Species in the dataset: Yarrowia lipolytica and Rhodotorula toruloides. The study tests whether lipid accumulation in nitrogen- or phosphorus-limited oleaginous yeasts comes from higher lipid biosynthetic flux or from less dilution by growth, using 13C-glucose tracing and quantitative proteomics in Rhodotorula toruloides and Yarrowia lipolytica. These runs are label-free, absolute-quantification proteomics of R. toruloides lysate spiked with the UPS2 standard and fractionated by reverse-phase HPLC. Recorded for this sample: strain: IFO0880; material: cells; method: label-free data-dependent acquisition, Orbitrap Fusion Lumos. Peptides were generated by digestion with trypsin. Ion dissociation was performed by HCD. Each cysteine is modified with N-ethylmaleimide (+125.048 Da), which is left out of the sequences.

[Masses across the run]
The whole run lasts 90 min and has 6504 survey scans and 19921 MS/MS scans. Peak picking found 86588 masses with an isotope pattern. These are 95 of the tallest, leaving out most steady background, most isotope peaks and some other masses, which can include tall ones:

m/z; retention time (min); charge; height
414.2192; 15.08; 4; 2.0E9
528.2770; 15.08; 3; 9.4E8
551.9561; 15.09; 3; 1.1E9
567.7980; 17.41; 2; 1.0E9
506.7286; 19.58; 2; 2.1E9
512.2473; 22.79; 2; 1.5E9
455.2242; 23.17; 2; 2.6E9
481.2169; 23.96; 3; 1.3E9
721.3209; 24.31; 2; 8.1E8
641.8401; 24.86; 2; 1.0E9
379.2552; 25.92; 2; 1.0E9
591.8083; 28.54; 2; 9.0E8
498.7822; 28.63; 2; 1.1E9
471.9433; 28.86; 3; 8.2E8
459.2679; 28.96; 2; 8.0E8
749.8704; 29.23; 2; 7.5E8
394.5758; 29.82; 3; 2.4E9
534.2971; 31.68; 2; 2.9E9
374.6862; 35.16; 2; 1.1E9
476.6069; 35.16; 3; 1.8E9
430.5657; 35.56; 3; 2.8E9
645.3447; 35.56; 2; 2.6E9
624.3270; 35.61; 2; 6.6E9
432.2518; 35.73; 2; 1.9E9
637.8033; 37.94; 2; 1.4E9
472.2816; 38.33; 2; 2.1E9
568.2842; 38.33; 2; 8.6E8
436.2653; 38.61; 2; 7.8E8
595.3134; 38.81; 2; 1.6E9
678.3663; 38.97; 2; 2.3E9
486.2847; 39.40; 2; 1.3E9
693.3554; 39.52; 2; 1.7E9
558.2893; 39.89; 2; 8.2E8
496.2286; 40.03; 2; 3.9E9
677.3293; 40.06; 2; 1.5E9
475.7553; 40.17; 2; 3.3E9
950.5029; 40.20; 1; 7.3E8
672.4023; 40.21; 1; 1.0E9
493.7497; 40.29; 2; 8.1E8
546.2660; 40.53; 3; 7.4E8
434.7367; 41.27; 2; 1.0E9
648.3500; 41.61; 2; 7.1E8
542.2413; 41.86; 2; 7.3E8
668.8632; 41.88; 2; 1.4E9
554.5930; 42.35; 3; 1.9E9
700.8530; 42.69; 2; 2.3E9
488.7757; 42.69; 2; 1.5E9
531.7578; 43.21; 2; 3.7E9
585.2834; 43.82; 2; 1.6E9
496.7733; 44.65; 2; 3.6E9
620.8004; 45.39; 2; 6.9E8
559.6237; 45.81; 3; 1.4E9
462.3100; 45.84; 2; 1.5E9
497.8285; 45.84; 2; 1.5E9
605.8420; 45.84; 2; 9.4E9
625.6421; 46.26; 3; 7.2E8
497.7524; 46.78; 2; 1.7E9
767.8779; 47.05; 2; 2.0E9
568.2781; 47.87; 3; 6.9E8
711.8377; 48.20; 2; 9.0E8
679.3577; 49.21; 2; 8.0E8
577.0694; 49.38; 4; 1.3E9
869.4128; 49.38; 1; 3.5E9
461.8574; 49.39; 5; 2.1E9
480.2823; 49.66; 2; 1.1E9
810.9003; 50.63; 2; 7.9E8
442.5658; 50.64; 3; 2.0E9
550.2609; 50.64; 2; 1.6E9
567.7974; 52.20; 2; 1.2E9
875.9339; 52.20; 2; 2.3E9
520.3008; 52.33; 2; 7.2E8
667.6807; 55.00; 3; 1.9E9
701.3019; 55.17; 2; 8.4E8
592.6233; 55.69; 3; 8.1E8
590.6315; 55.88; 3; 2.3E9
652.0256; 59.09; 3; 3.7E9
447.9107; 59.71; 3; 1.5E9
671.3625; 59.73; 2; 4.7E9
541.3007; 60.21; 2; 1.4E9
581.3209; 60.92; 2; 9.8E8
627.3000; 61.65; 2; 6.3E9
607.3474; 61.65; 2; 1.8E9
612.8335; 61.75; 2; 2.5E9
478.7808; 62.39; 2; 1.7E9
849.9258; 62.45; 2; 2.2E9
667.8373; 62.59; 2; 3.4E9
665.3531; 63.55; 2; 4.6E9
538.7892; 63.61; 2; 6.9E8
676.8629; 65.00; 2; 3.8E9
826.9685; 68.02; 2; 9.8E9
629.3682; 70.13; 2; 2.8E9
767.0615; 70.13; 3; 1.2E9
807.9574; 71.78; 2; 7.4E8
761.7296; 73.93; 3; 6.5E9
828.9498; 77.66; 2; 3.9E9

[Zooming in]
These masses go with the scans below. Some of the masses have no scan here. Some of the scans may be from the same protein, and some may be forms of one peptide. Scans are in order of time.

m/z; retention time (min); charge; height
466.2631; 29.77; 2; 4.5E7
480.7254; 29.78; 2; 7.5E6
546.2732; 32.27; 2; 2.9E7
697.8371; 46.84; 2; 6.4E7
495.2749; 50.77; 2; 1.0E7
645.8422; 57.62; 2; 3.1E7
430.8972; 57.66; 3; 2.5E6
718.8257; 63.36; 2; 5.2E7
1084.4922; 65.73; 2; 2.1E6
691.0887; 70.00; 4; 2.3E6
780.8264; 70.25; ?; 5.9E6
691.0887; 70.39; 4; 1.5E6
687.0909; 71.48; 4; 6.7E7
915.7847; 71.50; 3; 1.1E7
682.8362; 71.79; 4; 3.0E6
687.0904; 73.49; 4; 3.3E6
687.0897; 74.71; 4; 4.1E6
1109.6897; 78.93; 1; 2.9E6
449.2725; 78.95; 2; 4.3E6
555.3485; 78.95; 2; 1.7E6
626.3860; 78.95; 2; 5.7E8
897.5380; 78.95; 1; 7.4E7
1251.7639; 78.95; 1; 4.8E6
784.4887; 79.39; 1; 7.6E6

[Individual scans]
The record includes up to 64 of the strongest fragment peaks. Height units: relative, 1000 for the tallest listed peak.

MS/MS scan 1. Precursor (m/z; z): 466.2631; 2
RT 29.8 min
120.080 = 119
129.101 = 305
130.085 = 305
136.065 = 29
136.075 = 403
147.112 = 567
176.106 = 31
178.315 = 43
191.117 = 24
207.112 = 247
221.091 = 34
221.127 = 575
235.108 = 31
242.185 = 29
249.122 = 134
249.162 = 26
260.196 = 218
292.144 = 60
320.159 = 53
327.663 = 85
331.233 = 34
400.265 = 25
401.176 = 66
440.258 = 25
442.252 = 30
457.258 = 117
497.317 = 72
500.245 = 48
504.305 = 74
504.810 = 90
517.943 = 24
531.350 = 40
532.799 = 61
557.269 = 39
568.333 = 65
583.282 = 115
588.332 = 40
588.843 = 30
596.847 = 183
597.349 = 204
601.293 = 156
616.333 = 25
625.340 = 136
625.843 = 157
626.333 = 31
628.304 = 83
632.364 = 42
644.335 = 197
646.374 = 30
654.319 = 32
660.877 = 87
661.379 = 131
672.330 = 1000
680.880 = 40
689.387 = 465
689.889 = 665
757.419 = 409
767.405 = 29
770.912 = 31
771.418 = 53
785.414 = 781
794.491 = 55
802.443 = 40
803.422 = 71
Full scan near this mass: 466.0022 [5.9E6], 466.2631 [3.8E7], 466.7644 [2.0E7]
Ion assignments: 129.10: y1-18 | 130.09: y1-17 | 147.11: y1 | 242.19: y2-18 | 260.20: y2 | 292.14: b5-18^2 | 327.66: b6-18^2 | 331.23: y3 | 401.18: b3 | 457.26: precursor-18^2 | 500.25: b4 | 531.35: y5 | 583.28: b5-18 | 601.29: b5 | 644.34: a6 | 646.37: y6 | 654.32: b6-18 | 672.33: b6 | 757.42: a7 | 767.41: b7-18 | 785.41: b7
Putative peptide: [Acetyl]-SRDVTALK
Confidence: 0.90

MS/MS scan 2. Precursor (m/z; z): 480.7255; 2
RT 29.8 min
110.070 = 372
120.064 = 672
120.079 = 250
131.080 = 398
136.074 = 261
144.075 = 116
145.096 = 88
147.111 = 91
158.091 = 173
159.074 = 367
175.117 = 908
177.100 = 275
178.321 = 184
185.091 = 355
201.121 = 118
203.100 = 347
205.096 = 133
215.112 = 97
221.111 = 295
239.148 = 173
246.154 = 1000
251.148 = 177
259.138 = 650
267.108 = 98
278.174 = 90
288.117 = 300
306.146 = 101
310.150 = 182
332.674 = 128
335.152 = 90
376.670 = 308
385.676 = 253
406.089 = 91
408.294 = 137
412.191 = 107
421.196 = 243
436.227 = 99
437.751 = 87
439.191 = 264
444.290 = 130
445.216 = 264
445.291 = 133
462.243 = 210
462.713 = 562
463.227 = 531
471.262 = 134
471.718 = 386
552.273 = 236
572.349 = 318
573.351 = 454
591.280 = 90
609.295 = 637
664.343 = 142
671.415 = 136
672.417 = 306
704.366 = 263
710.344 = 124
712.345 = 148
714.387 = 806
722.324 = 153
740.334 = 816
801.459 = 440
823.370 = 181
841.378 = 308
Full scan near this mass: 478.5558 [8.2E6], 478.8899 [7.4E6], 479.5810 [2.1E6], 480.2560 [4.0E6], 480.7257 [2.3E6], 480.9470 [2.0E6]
Ion assignments: 110.07: Imm-H | 120.06: y1 | 145.10: a2 | 203.10: y2-18 | 221.11: y2 | 310.15: b3 | 385.68: y7-18^2 | 412.19: b8-18^2 | 421.20: b8^2 | 439.19: b4 | 471.72: precursor-18^2 | 552.27: b5 | 591.28: b6-18 | 609.30: b6 | 722.32: b7-18 | 740.33: b7 | 823.37: b8-18 | 841.38: b8
Putative peptide: TAHELGMTT
Confidence: 0.99

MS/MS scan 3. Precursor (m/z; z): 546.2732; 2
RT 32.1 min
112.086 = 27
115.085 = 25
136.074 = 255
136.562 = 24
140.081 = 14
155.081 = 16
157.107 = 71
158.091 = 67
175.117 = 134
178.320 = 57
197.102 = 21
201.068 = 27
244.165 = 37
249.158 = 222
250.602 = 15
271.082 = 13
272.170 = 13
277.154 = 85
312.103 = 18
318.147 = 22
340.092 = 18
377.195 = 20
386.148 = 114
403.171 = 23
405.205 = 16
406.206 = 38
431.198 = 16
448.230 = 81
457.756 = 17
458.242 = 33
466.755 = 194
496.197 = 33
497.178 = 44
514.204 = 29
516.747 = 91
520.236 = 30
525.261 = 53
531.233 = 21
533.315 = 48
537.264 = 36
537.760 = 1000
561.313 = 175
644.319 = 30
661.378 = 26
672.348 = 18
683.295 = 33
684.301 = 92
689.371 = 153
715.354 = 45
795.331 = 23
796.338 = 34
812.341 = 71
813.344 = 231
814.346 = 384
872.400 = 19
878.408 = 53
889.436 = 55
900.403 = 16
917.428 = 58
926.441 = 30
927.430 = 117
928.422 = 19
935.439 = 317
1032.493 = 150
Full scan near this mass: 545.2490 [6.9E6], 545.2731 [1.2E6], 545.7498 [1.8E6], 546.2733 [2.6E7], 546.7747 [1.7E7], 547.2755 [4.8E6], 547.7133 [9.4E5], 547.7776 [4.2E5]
Ion assignments: 112.09: Imm-R-17 | 136.07: Imm-Y | 157.11: y1-18 | 158.09: y1-17 | 175.12: y1 | 197.10: b2-17 | 377.20: b3 | 386.15: y2-17 | 403.17: y2 | 431.20: b4-17 | 448.23: b4 | 514.20: y3-17 | 531.23: y3 | 533.32: a5 | 537.26: precursor-18^2 | 537.76: precursor-17^2 | 561.31: b5 | 644.32: y4 | 661.38: a6 | 672.35: b6-17 | 689.37: b6 | 715.35: y5 | 889.44: a7 | 900.40: b7-17 | 917.43: b7 | 935.44: y7
Putative peptide: RGYAIQCR
Confidence: 0.99

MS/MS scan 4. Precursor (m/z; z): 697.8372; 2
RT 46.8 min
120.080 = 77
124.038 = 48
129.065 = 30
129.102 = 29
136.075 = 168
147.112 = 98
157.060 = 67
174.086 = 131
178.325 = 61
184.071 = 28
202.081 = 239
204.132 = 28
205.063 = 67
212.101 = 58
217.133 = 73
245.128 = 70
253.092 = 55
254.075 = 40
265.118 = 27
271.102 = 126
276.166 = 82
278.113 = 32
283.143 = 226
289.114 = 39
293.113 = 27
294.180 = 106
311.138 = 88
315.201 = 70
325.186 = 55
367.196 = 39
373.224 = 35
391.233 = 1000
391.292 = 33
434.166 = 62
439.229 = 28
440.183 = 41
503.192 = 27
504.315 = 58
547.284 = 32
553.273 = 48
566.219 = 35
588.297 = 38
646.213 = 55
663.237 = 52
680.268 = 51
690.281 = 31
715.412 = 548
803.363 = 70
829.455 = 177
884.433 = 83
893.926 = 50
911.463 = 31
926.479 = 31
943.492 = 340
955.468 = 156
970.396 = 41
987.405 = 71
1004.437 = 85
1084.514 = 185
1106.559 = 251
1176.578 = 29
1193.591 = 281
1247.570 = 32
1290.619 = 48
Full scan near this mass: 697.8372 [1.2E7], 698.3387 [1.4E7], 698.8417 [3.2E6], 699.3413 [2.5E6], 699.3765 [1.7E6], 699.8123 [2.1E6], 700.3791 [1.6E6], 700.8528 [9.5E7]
Ion assignments: 120.08: Imm-F | 129.10: y1-18 | 136.08: Imm-Y | 147.11: y1 | 174.09: a2 | 184.07: b2-18 | 202.08: b2 | 212.10: internal-NP | 217.13: internal-PF-28 | 245.13: internal-PF | 271.10: b3-18 | 278.11: internal-YN | 289.11: b3 | 294.18: y2 | 325.19: internal-PNI | 373.22: y3-18 | 391.23: y3 | 434.17: b4-18 | 439.23: internal-NPNI | 504.32: y4 | 566.22: b5 | 588.30: y10-18^2 | 663.24: b6-17 | 680.27: b6 | 715.41: y6 | 829.46: y7 | 943.49: y8 | 987.41: b9-17 | 1004.44: b9 | 1106.56: y9 | 1193.59: y10
Putative peptide: NSSYNNPNIPFK
Confidence: 0.99

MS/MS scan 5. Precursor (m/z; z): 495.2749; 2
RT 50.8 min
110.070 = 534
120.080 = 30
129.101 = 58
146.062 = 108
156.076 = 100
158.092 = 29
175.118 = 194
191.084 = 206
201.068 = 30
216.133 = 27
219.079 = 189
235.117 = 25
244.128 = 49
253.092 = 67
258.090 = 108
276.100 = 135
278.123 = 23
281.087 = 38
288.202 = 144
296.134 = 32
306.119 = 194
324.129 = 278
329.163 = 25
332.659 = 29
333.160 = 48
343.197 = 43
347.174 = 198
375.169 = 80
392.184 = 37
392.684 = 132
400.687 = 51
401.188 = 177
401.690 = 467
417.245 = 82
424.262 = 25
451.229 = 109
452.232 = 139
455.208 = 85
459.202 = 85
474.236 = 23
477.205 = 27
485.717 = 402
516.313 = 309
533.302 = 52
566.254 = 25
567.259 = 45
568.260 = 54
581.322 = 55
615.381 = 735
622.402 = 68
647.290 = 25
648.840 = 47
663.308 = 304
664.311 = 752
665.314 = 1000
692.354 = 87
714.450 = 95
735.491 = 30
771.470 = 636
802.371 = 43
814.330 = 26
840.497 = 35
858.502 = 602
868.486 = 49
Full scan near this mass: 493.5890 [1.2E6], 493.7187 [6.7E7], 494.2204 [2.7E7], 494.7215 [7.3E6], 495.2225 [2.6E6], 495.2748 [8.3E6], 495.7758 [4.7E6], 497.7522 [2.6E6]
Ion assignments: 158.09: y1-17 | 175.12: y1 | 191.08: a2 | 201.07: b2-18 | 219.08: b2 | 244.13: internal-SGV | 258.09: b3-18 | 276.10: b3 | 288.20: y2 | 343.20: internal-SGVV | 347.17: a4 | 375.17: b4 | 417.25: y3 | 474.24: b5 | 516.31: y4 | 615.38: y5 | 714.45: y6 | 771.47: y7 | 840.50: y8-18 | 858.50: y8
Putative peptide: MSGVVVEIR
Confidence: 0.99

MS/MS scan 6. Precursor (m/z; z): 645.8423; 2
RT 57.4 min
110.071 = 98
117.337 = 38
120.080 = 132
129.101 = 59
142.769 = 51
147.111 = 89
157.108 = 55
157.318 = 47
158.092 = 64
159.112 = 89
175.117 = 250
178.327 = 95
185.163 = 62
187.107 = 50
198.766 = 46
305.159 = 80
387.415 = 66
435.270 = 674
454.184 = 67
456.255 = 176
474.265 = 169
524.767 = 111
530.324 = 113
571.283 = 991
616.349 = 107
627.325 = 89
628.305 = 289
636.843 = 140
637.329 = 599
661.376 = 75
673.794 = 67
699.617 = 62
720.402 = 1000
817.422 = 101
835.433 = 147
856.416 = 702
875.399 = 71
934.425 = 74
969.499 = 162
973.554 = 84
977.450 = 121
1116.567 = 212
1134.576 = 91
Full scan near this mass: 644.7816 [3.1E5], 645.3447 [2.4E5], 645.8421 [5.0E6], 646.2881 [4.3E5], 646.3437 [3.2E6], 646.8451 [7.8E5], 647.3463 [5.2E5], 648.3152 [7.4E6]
Ion assignments: 120.08: Imm-F | 157.11: y1-18 | 158.09: y1-17 | 175.12: y1 | 305.16: y2-17 | 435.27: y3 | 456.26: b4 | 571.28: b5 | 628.31: b6 | 636.84: precursor-18^2 | 637.33: precursor-17^2 | 720.40: y6 | 817.42: y7-18 | 835.43: y7 | 856.42: b8 | 969.50: b9 | 1116.57: b10 | 1134.58: y10
Putative peptide: RAVEN[Deamidated]GLDIFR
Confidence: 0.99

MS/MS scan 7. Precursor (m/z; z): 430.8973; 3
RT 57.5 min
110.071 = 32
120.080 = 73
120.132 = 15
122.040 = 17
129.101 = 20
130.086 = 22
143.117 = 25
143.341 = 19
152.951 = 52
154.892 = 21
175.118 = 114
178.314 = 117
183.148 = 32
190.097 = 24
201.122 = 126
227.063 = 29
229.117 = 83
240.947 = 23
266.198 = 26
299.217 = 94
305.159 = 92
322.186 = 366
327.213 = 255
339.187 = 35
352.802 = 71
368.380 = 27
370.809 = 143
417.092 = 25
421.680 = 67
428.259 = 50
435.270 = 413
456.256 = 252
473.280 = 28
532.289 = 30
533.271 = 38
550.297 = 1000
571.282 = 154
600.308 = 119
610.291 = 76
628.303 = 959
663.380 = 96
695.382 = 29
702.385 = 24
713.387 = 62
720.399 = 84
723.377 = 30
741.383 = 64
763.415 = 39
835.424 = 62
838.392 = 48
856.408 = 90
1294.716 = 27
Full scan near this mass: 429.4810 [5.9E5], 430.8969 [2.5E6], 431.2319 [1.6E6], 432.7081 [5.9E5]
The same neutral mass as scan 6, in a different charge state and at about the same time. Recurring here: scan 6's b4, b5, b6, b8, y1, y3, y6 and y7.
Ion assignments: 120.08: Imm-F | 175.12: y1 | 201.12: internal-VE-28 | 229.12: internal-VE | 299.22: a3 | 305.16: y2-17 | 322.19: y2 | 327.21: b3 | 428.26: a4 | 435.27: y3 | 456.26: b4 | 532.29: y4-18 | 533.27: y4-17 | 550.30: y4 | 571.28: b5 | 600.31: a6 | 610.29: b6-18 | 628.30: b6 | 663.38: y5 | 702.39: y6-18 | 713.39: a7 | 720.40: y6 | 723.38: b7-18 | 741.38: b7 | 835.42: y7 | 856.41: b8
Putative peptide: RAVEN[Deamidated]GLDIFR
Confidence: 0.99

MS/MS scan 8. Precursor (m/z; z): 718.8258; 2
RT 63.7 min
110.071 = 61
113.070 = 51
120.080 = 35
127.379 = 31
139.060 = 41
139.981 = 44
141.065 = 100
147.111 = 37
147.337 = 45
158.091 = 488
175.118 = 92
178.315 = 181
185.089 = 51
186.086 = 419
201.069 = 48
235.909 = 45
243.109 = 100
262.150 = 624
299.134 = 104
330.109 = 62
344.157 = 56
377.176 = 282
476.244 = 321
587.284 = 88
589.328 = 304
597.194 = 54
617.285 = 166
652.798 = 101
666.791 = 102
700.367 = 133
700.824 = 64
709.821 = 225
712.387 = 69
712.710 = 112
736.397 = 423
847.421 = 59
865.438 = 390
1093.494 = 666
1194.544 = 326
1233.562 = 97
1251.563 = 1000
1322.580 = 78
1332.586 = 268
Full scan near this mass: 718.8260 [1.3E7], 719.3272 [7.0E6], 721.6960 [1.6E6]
Ion assignments: 120.08: Imm-F | 158.09: a2 | 175.12: y1 | 186.09: b2 | 243.11: b3 | 262.15: y2 | 330.11: internal-TC | 344.16: b4 | 377.18: y3 | 476.24: y4 | 589.33: y5 | 617.29: y10-18^2 | 652.80: y11-18^2 | 709.82: precursor-18^2 | 736.40: y6 | 847.42: y7-18 | 865.44: y7 | 1093.49: y8 | 1194.54: y9 | 1233.56: y10-18 | 1251.56: y10
Putative peptide: NAGTCEFLVDSR
Confidence: 0.99

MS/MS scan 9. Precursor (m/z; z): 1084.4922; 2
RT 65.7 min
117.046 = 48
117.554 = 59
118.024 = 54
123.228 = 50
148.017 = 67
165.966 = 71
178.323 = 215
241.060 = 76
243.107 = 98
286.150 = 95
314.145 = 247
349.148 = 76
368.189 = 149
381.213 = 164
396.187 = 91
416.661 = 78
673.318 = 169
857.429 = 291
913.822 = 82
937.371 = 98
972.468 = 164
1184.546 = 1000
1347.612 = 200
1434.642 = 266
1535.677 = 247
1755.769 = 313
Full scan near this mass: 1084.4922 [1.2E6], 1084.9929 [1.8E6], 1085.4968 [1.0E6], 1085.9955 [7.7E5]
Ion assignments: 243.11: b3 | 286.15: a4 | 314.15: b4 | 381.21: y3 | 396.19: b5-17 | 673.32: y5 | 857.43: y7 | 972.47: y8 | 1184.55: y10 | 1347.61: y11 | 1434.64: y12 | 1535.68: y13 | 1755.77: y15
Putative peptide: GANAVGYTSYPDN[Deamidated]AIYEFSK
Confidence: 0.98

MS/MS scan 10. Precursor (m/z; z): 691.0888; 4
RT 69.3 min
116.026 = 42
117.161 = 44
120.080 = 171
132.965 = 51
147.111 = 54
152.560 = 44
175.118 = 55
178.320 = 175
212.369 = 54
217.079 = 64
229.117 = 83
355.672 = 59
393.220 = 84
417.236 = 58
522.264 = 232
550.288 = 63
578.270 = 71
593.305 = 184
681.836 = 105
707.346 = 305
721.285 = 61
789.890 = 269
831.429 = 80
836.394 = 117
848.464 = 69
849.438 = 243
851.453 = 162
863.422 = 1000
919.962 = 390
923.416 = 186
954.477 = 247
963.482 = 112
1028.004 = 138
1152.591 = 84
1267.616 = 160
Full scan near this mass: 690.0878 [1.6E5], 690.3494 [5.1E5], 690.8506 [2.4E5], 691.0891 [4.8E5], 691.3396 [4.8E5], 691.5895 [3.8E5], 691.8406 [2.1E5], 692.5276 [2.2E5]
Ion assignments: 120.08: Imm-F | 175.12: y1 | 393.22: y3 | 522.26: y4 | 550.29: b5 | 593.31: y5 | 707.35: y6 | 789.89: b15^2 | 836.39: y7 | 863.42: b16^2 | 919.96: b17^2 | 923.42: y8 | 954.48: b9 | 963.48: b18^2 | 1028.00: b19^2
Putative peptide: VALEHGVTM[Oxidation]IHPGYGFLSENAEFAR
Confidence: 0.90

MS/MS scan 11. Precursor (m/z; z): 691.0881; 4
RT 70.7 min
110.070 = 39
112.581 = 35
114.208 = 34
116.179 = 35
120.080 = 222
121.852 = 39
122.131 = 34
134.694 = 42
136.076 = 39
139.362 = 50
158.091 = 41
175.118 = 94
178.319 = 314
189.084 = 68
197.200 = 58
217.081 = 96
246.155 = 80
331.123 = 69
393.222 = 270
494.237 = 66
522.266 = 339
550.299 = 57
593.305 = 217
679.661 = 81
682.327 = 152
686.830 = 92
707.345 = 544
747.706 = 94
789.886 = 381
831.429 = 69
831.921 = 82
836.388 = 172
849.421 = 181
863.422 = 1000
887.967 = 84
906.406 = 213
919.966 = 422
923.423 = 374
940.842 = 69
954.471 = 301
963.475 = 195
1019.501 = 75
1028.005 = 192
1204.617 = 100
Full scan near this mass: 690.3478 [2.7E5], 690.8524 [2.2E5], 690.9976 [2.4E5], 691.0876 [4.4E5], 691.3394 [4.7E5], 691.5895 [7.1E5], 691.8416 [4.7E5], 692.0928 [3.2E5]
Same precursor as scan 10. Shared peaks include that scan's b19^2, y1, y3, y4, y5, y6, y7 and y8.
Ion assignments: 110.07: Imm-H | 120.08: Imm-F | 136.08: Imm-Y | 158.09: y1-17 | 175.12: y1 | 217.08: internal-SE | 246.16: y2 | 331.12: internal-SEN | 393.22: y3 | 522.27: y4 | 550.30: b5 | 593.31: y5 | 686.83: precursor-17^4 | 707.35: y6 | 789.89: b15^2 | 836.39: y7 | 863.42: b16^2 | 906.41: y8-17 | 919.97: b17^2 | 923.42: y8 | 954.47: b9 | 963.48: b18^2 | 1028.01: b19^2 | 1204.62: b11
Putative peptide: VALEHGVTM[Oxidation]IHPGYGFLSENAEFAR
Confidence: 0.99

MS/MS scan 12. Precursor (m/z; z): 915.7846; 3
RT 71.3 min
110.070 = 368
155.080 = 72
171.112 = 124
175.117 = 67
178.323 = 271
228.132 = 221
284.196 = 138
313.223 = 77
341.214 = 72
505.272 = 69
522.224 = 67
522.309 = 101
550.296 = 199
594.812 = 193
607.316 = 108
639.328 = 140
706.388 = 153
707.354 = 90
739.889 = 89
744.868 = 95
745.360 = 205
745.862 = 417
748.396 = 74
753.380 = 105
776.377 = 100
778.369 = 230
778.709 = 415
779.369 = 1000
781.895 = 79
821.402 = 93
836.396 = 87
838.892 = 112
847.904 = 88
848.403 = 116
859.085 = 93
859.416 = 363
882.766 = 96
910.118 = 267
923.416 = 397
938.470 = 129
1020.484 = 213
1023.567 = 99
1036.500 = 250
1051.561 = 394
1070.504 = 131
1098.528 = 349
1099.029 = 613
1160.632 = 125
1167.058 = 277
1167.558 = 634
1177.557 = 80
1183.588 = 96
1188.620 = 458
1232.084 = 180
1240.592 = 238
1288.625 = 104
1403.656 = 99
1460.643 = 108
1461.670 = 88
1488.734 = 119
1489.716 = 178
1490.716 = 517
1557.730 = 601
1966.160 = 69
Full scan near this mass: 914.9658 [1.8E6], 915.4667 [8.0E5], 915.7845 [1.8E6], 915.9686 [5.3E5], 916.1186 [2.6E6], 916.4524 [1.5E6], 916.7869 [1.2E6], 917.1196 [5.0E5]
Relative to scan 11, the neutral mass is about 15.99 Da lighter. Shared peaks include scan 11's b5, y1, y6, y7 and y8. Shifted by that mass, divided by the ion's charge: that scan's b9 to 938.47, b11 to 1188.62, b15^2 to 781.90.
Ion assignments: 110.07: Imm-H | 155.08: internal-PG | 171.11: b2 | 175.12: y1 | 284.20: b3 | 550.30: b5 | 594.81: b11^2 | 607.32: b6 | 706.39: b7 | 707.35: y6 | 753.38: b14^2 | 779.37: y14^2 | 781.90: b15^2 | 836.40: y7 | 838.89: y15-18^2 | 847.90: y15^2 | 848.40: y15^2+i | 859.09: y23^3 | 882.77: y24^3 | 910.12: precursor-17^3 | 923.42: y8 | 938.47: b9 | 1020.48: y18^2 | 1023.57: a10 | 1036.50: y9 | 1051.56: b10 | 1098.53: y20^2 | 1099.03: y20^2+i | 1167.06: y21^2 | 1167.56: y21^2+i | 1183.59: y10 | 1188.62: b11 | 1240.59: y11 | 1403.66: y12 | 1557.73: y14
Putative peptide: VALEHGVTMIHPGYGFLSENAEFAR
Confidence: 0.99

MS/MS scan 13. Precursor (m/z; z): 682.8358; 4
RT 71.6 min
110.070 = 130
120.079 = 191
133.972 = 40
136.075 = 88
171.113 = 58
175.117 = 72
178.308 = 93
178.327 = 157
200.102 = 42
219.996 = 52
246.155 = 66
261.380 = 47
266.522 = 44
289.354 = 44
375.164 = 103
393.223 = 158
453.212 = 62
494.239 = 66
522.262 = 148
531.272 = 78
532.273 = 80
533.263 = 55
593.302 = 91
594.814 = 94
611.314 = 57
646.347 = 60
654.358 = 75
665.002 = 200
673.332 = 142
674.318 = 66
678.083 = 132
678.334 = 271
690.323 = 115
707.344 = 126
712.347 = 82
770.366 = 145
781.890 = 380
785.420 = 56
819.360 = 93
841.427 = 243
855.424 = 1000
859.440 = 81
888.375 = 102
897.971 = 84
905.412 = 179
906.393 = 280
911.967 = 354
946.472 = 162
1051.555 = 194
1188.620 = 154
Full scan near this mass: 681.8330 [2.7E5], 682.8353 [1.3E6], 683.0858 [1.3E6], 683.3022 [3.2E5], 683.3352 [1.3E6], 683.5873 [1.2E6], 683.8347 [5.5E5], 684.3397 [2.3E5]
Against scan 12, this peptide measures about 17.02 Da lighter. The peaks in common include that scan's b2, b10, b11, b11^2, b15^2 and y1. Moved by the same mass: that scan's y6 to 690.32, y7 to 819.36, y8 to 906.39.
Ion assignments: 110.07: Imm-H | 120.08: Imm-F | 136.08: Imm-Y | 171.11: b2 | 175.12: y1 | 246.16: y2 | 375.16: internal-PGYG | 393.22: y3 | 522.26: y4 | 593.30: y5 | 594.81: b11^2 | 678.33: precursor-18^4 | 690.32: y6 | 781.89: b15^2 | 819.36: y7 | 855.42: b16^2 | 888.38: y8-18 | 906.39: y8 | 911.97: b17^2 | 946.47: b18-18^2 | 1051.56: b10 | 1188.62: b11
Putative peptide: VALEHGVTMIHPGYGFLSEN[Ammonia-loss]AEFAR
Confidence: 0.60

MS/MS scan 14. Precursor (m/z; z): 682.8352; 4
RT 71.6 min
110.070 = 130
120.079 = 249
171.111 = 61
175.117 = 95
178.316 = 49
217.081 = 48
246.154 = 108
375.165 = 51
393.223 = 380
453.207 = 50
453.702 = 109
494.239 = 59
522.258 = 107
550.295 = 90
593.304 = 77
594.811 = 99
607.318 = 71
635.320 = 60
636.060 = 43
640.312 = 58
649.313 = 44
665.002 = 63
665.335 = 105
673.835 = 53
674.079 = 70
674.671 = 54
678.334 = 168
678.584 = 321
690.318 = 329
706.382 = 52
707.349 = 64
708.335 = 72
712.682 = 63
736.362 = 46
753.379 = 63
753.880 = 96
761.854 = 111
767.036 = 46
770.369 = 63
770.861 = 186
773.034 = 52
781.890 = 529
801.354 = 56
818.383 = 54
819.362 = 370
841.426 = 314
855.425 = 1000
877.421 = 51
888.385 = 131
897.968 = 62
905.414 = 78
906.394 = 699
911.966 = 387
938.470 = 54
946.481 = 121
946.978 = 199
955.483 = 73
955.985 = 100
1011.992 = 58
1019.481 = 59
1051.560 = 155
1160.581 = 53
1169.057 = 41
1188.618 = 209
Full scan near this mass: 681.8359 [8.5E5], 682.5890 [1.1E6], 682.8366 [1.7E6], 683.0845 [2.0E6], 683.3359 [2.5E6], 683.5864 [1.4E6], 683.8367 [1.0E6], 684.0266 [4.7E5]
Ion assignments: no assignments
Putative peptide: unknown

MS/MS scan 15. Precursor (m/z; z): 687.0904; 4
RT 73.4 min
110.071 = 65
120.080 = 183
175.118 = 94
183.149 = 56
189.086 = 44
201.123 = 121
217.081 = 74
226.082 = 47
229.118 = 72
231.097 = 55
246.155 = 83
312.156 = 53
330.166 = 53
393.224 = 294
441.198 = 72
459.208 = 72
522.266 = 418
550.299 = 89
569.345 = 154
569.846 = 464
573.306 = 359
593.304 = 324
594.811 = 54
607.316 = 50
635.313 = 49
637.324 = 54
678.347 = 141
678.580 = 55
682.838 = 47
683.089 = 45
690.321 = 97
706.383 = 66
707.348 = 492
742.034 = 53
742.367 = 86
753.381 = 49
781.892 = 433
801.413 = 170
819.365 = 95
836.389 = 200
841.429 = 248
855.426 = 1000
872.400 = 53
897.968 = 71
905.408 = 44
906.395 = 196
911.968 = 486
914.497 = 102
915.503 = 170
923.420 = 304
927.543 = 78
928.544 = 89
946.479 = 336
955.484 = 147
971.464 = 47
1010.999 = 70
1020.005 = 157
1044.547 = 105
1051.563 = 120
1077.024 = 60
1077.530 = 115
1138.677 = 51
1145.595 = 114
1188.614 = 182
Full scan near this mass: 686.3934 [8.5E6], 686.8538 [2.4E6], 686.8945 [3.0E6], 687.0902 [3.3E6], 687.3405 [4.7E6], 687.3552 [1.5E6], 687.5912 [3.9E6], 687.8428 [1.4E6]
The same neutral mass as scan 12, in a different charge state, but 2 min later. Recurring here: scan 12's b11, b11^2, b14^2, b15^2, y1, y6, y7 and y8.
Ion assignments: 110.07: Imm-H | 120.08: Imm-F | 175.12: y1 | 189.09: internal-SE-28 | 201.12: internal-VT | 217.08: internal-SE | 246.16: y2 | 312.16: internal-LSE-18 | 330.17: internal-LSE | 393.22: y3 | 522.27: y4 | 550.30: b5 | 593.30: y5 | 594.81: b11^2 | 607.32: b6 | 637.32: b18^3 | 682.84: precursor-17^4 | 683.09: precursor-17^4+i | 690.32: y6-17 | 706.38: b7 | 707.35: y6 | 742.03: b21^3 | 742.37: b21^3+i | 753.38: b14^2 | 781.89: b15^2 | 819.37: y7-17 | 836.39: y7 | 855.43: b16^2 | 905.41: y8-18 | 906.40: y8-17 | 911.97: b17^2 | 923.42: y8 | 946.48: b18-18^2 | 955.48: b18^2 | 1011.00: b19-18^2 | 1020.01: b19^2 | 1051.56: b10 | 1077.02: b20^2 | 1077.53: b20^2+i | 1188.61: b11
Putative peptide: VALEHGVTMIHPGYGFLSENAEFAR
Confidence: 0.99

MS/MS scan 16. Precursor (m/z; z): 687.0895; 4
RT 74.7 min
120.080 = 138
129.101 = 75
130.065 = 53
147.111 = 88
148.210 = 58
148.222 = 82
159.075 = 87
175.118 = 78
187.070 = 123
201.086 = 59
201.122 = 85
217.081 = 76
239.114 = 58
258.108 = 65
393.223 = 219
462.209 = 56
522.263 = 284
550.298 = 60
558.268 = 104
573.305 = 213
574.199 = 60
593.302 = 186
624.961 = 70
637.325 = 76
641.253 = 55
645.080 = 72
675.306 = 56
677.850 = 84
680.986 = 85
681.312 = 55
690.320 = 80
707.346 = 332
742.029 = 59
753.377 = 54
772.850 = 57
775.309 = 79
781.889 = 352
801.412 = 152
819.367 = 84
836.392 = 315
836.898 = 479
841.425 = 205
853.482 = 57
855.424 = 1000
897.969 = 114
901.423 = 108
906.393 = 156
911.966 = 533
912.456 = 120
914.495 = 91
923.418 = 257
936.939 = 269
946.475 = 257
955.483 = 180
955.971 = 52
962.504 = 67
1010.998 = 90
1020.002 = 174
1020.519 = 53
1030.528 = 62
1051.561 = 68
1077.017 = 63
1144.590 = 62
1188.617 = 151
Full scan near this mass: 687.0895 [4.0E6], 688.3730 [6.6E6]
Same neutral mass as scan 12, at another charge, but 3 min later. Shared peaks include scan 12's b10, b11, b14^2, b15^2, y1, y6, y7 and y8.
Ion assignments: 120.08: Imm-F | 175.12: y1 | 201.09: internal-AE | 201.12: internal-VT | 217.08: internal-SE | 393.22: y3 | 462.21: y8^2 | 522.26: y4 | 550.30: b5 | 593.30: y5 | 637.33: b18^3 | 690.32: y6-17 | 707.35: y6 | 742.03: b21^3 | 753.38: b14^2 | 781.89: b15^2 | 819.37: y7-17 | 836.39: y7 | 855.42: b16^2 | 906.39: y8-17 | 911.97: b17^2 | 923.42: y8 | 946.48: b18-18^2 | 955.48: b18^2 | 1011.00: b19-18^2 | 1020.00: b19^2 | 1051.56: b10 | 1077.02: b20^2 | 1188.62: b11
Putative peptide: VALEHGVTMIHPGYGFLSENAEFAR
Confidence: 0.99

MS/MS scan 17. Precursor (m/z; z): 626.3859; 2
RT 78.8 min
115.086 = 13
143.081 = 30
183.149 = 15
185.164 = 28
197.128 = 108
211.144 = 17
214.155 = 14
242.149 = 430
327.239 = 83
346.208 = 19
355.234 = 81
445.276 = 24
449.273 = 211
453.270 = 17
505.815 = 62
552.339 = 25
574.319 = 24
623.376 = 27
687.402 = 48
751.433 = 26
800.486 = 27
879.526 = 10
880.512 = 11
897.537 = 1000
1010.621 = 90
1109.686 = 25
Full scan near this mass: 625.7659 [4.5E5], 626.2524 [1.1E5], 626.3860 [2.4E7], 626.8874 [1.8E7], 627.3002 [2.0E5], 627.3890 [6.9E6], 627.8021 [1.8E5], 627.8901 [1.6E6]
Ion assignments: 115.09: a2 | 143.08: b2 | 183.15: internal-IP-28 | 211.14: internal-IP | 214.16: a3 | 242.15: b3 | 327.24: a4 | 346.21: y3 | 355.23: b4 | 445.28: y4 | 449.27: y8^2 | 453.27: internal-PLLE | 505.82: y9^2 | 552.34: internal-PLLEV | 574.32: y5 | 623.38: internal-PLLEVA | 687.40: y6 | 800.49: y7 | 879.53: y8-18 | 880.51: y8-17 | 897.54: y8 | 1010.62: y9 | 1109.69: y10
Putative peptide: AAVIPLLEVAQK
Confidence: 0.99

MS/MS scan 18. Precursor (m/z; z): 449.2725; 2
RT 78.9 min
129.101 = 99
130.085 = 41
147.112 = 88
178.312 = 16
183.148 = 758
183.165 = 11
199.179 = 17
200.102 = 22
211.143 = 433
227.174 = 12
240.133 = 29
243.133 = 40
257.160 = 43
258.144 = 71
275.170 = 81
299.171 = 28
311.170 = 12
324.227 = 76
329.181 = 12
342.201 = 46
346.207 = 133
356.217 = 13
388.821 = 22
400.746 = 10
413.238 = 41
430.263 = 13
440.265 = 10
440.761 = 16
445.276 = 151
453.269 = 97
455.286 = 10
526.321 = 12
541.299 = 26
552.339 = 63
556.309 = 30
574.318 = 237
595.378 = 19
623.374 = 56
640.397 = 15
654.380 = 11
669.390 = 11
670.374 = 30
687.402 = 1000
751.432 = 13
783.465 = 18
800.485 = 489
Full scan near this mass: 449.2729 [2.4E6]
Against scan 17, the neutral mass is about 354.23 Da lighter. The two peak together, so the shorter may have broken off the longer in the ion source. Shared peaks include scan 17's y3, y4, y5, y6 and y7.
Ion assignments: 129.10: y1-18 | 130.09: y1-17 | 147.11: y1 | 183.15: a2 | 199.18: internal-LL-28 | 200.10: internal-AQ | 211.14: b2 | 227.17: internal-LL | 243.13: internal-LE | 257.16: y2-18 | 258.14: y2-17 | 275.17: y2 | 299.17: internal-VAQ | 324.23: b3 | 329.18: y3-17 | 342.20: internal-LEV | 346.21: y3 | 356.22: internal-LLE | 400.75: y7^2 | 413.24: internal-LEVA | 440.27: precursor-18^2 | 440.76: precursor-17^2 | 445.28: y4 | 453.27: b4 | 455.29: internal-LLEV | 552.34: b5 | 556.31: y5-18 | 574.32: y5 | 595.38: a6 | 623.37: b6 | 669.39: y6-18 | 670.37: y6-17 | 687.40: y6 | 751.43: b7 | 783.47: y7-17 | 800.49: y7
Putative peptide: PLLEVAQK
Confidence: 0.99

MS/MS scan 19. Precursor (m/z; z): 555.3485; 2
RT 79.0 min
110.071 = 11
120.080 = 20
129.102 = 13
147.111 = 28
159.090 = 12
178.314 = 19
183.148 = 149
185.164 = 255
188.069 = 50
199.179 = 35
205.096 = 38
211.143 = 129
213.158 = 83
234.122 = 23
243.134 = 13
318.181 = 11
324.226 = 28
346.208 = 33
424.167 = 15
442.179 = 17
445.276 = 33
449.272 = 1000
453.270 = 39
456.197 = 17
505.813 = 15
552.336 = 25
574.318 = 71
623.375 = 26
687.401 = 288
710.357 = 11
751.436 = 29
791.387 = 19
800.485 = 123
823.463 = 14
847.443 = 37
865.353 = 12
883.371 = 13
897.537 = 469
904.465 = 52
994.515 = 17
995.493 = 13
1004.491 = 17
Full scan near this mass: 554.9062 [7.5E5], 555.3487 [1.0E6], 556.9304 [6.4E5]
Against scan 17, the neutral mass is about 142.07 Da lighter. The two peak together, so the shorter may have broken off the longer in the ion source. The peaks in common include scan 17's y3, y4, y5, y6, y7, y8, y8^2 and y9^2. Shifted by that mass: that scan's b4 to 213.16 (b2 here).
Ion assignments: 129.10: y1-18 | 147.11: y1 | 183.15: internal-IP-28 | 185.16: a2 | 211.14: internal-IP | 213.16: b2 | 243.13: internal-LE | 324.23: internal-IPL | 346.21: y3 | 445.28: y4 | 449.27: y8^2 | 453.27: internal-PLLE | 505.81: y9^2 | 552.34: internal-PLLEV | 574.32: y5 | 623.38: internal-PLLEVA | 687.40: y6 | 800.49: y7 | 897.54: y8
Putative peptide: VIPLLEVAQK
Confidence: 0.99

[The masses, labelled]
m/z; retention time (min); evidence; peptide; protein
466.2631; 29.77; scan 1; [Acetyl]-SRDVTALK; Pyruvate carboxylase (A0A0K3CJJ9)
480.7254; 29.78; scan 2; TAHELGMTT; Pyruvate carboxylase (A0A0K3CJJ9)
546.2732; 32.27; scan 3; RGYAIQCR; Pyruvate carboxylase (A0A0K3CJJ9)
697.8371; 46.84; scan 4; NSSYNNPNIPFK; Thioredoxin-like [2Fe-2S] ferredoxin-domain containing protein (A0A2T0ADW8)
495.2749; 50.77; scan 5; MSGVVVEIR; Pyruvate carboxylase (A0A0K3CJJ9)
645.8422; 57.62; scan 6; RAVEN[Deamidated]GLDIFR; Pyruvate carboxylase (A0A0K3CJJ9)
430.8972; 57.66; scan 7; RAVEN[Deamidated]GLDIFR; Pyruvate carboxylase (A0A0K3CJJ9)
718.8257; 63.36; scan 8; NAGTCEFLVDSR; Pyruvate carboxylase (A0A0K3CJJ9)
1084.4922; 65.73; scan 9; GANAVGYTSYPDN[Deamidated]AIYEFSK; Pyruvate carboxylase (A0A0K3CJJ9)
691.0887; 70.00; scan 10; VALEHGVTM[Oxidation]IHPGYGFLSENAEFAR; Pyruvate carboxylase (A0A0K3CJJ9)
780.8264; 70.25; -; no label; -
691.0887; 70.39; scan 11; VALEHGVTM[Oxidation]IHPGYGFLSENAEFAR; Pyruvate carboxylase (A0A0K3CJJ9)
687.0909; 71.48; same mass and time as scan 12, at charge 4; VALEHGVTMIHPGYGFLSENAEFAR; Pyruvate carboxylase (A0A0K3CJJ9)
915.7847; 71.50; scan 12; VALEHGVTMIHPGYGFLSENAEFAR; Pyruvate carboxylase (A0A0K3CJJ9)
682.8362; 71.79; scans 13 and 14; VALEHGVTMIHPGYGFLSEN[Ammonia-loss]AEFAR (uncertain); Pyruvate carboxylase (A0A0K3CJJ9), if the peptide is right
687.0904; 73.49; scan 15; VALEHGVTMIHPGYGFLSENAEFAR; Pyruvate carboxylase (A0A0K3CJJ9)
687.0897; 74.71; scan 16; VALEHGVTMIHPGYGFLSENAEFAR; Pyruvate carboxylase (A0A0K3CJJ9)
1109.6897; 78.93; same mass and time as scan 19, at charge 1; VIPLLEVAQK; Thioredoxin-like [2Fe-2S] ferredoxin-domain containing protein (A0A2T0ADW8)
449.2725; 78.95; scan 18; PLLEVAQK; Thioredoxin-like [2Fe-2S] ferredoxin-domain containing protein (A0A2T0ADW8)
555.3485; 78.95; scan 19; VIPLLEVAQK; Thioredoxin-like [2Fe-2S] ferredoxin-domain containing protein (A0A2T0ADW8)
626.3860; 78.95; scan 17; AAVIPLLEVAQK; Thioredoxin-like [2Fe-2S] ferredoxin-domain containing protein (A0A2T0ADW8)
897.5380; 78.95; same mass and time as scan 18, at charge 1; PLLEVAQK; Thioredoxin-like [2Fe-2S] ferredoxin-domain containing protein (A0A2T0ADW8)
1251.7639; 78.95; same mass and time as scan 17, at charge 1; AAVIPLLEVAQK; Thioredoxin-like [2Fe-2S] ferredoxin-domain containing protein (A0A2T0ADW8)
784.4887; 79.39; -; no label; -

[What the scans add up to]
- Scans 1, 2, 3, 5, 6, 7, 8, 9, 10, 11, 12, 15 and 16: 8 peptides of Pyruvate carboxylase (FGENESH: predicted gene_9.320, A0A0K3CJJ9). These scans cover residues 2-9, 56-64, 106-130, 307-318, 370-377, 656-686 and 1126-1134 of its 1190 residues. Scan 13 may belong here too.
- Scans 4, 17, 18 and 19: 4 peptides of Thioredoxin-like [2Fe-2S] ferredoxin-domain containing protein (AAT19DRAFT_13214, A0A2T0ADW8). These scans cover residues 31-42 and 65-76 of its 241 residues.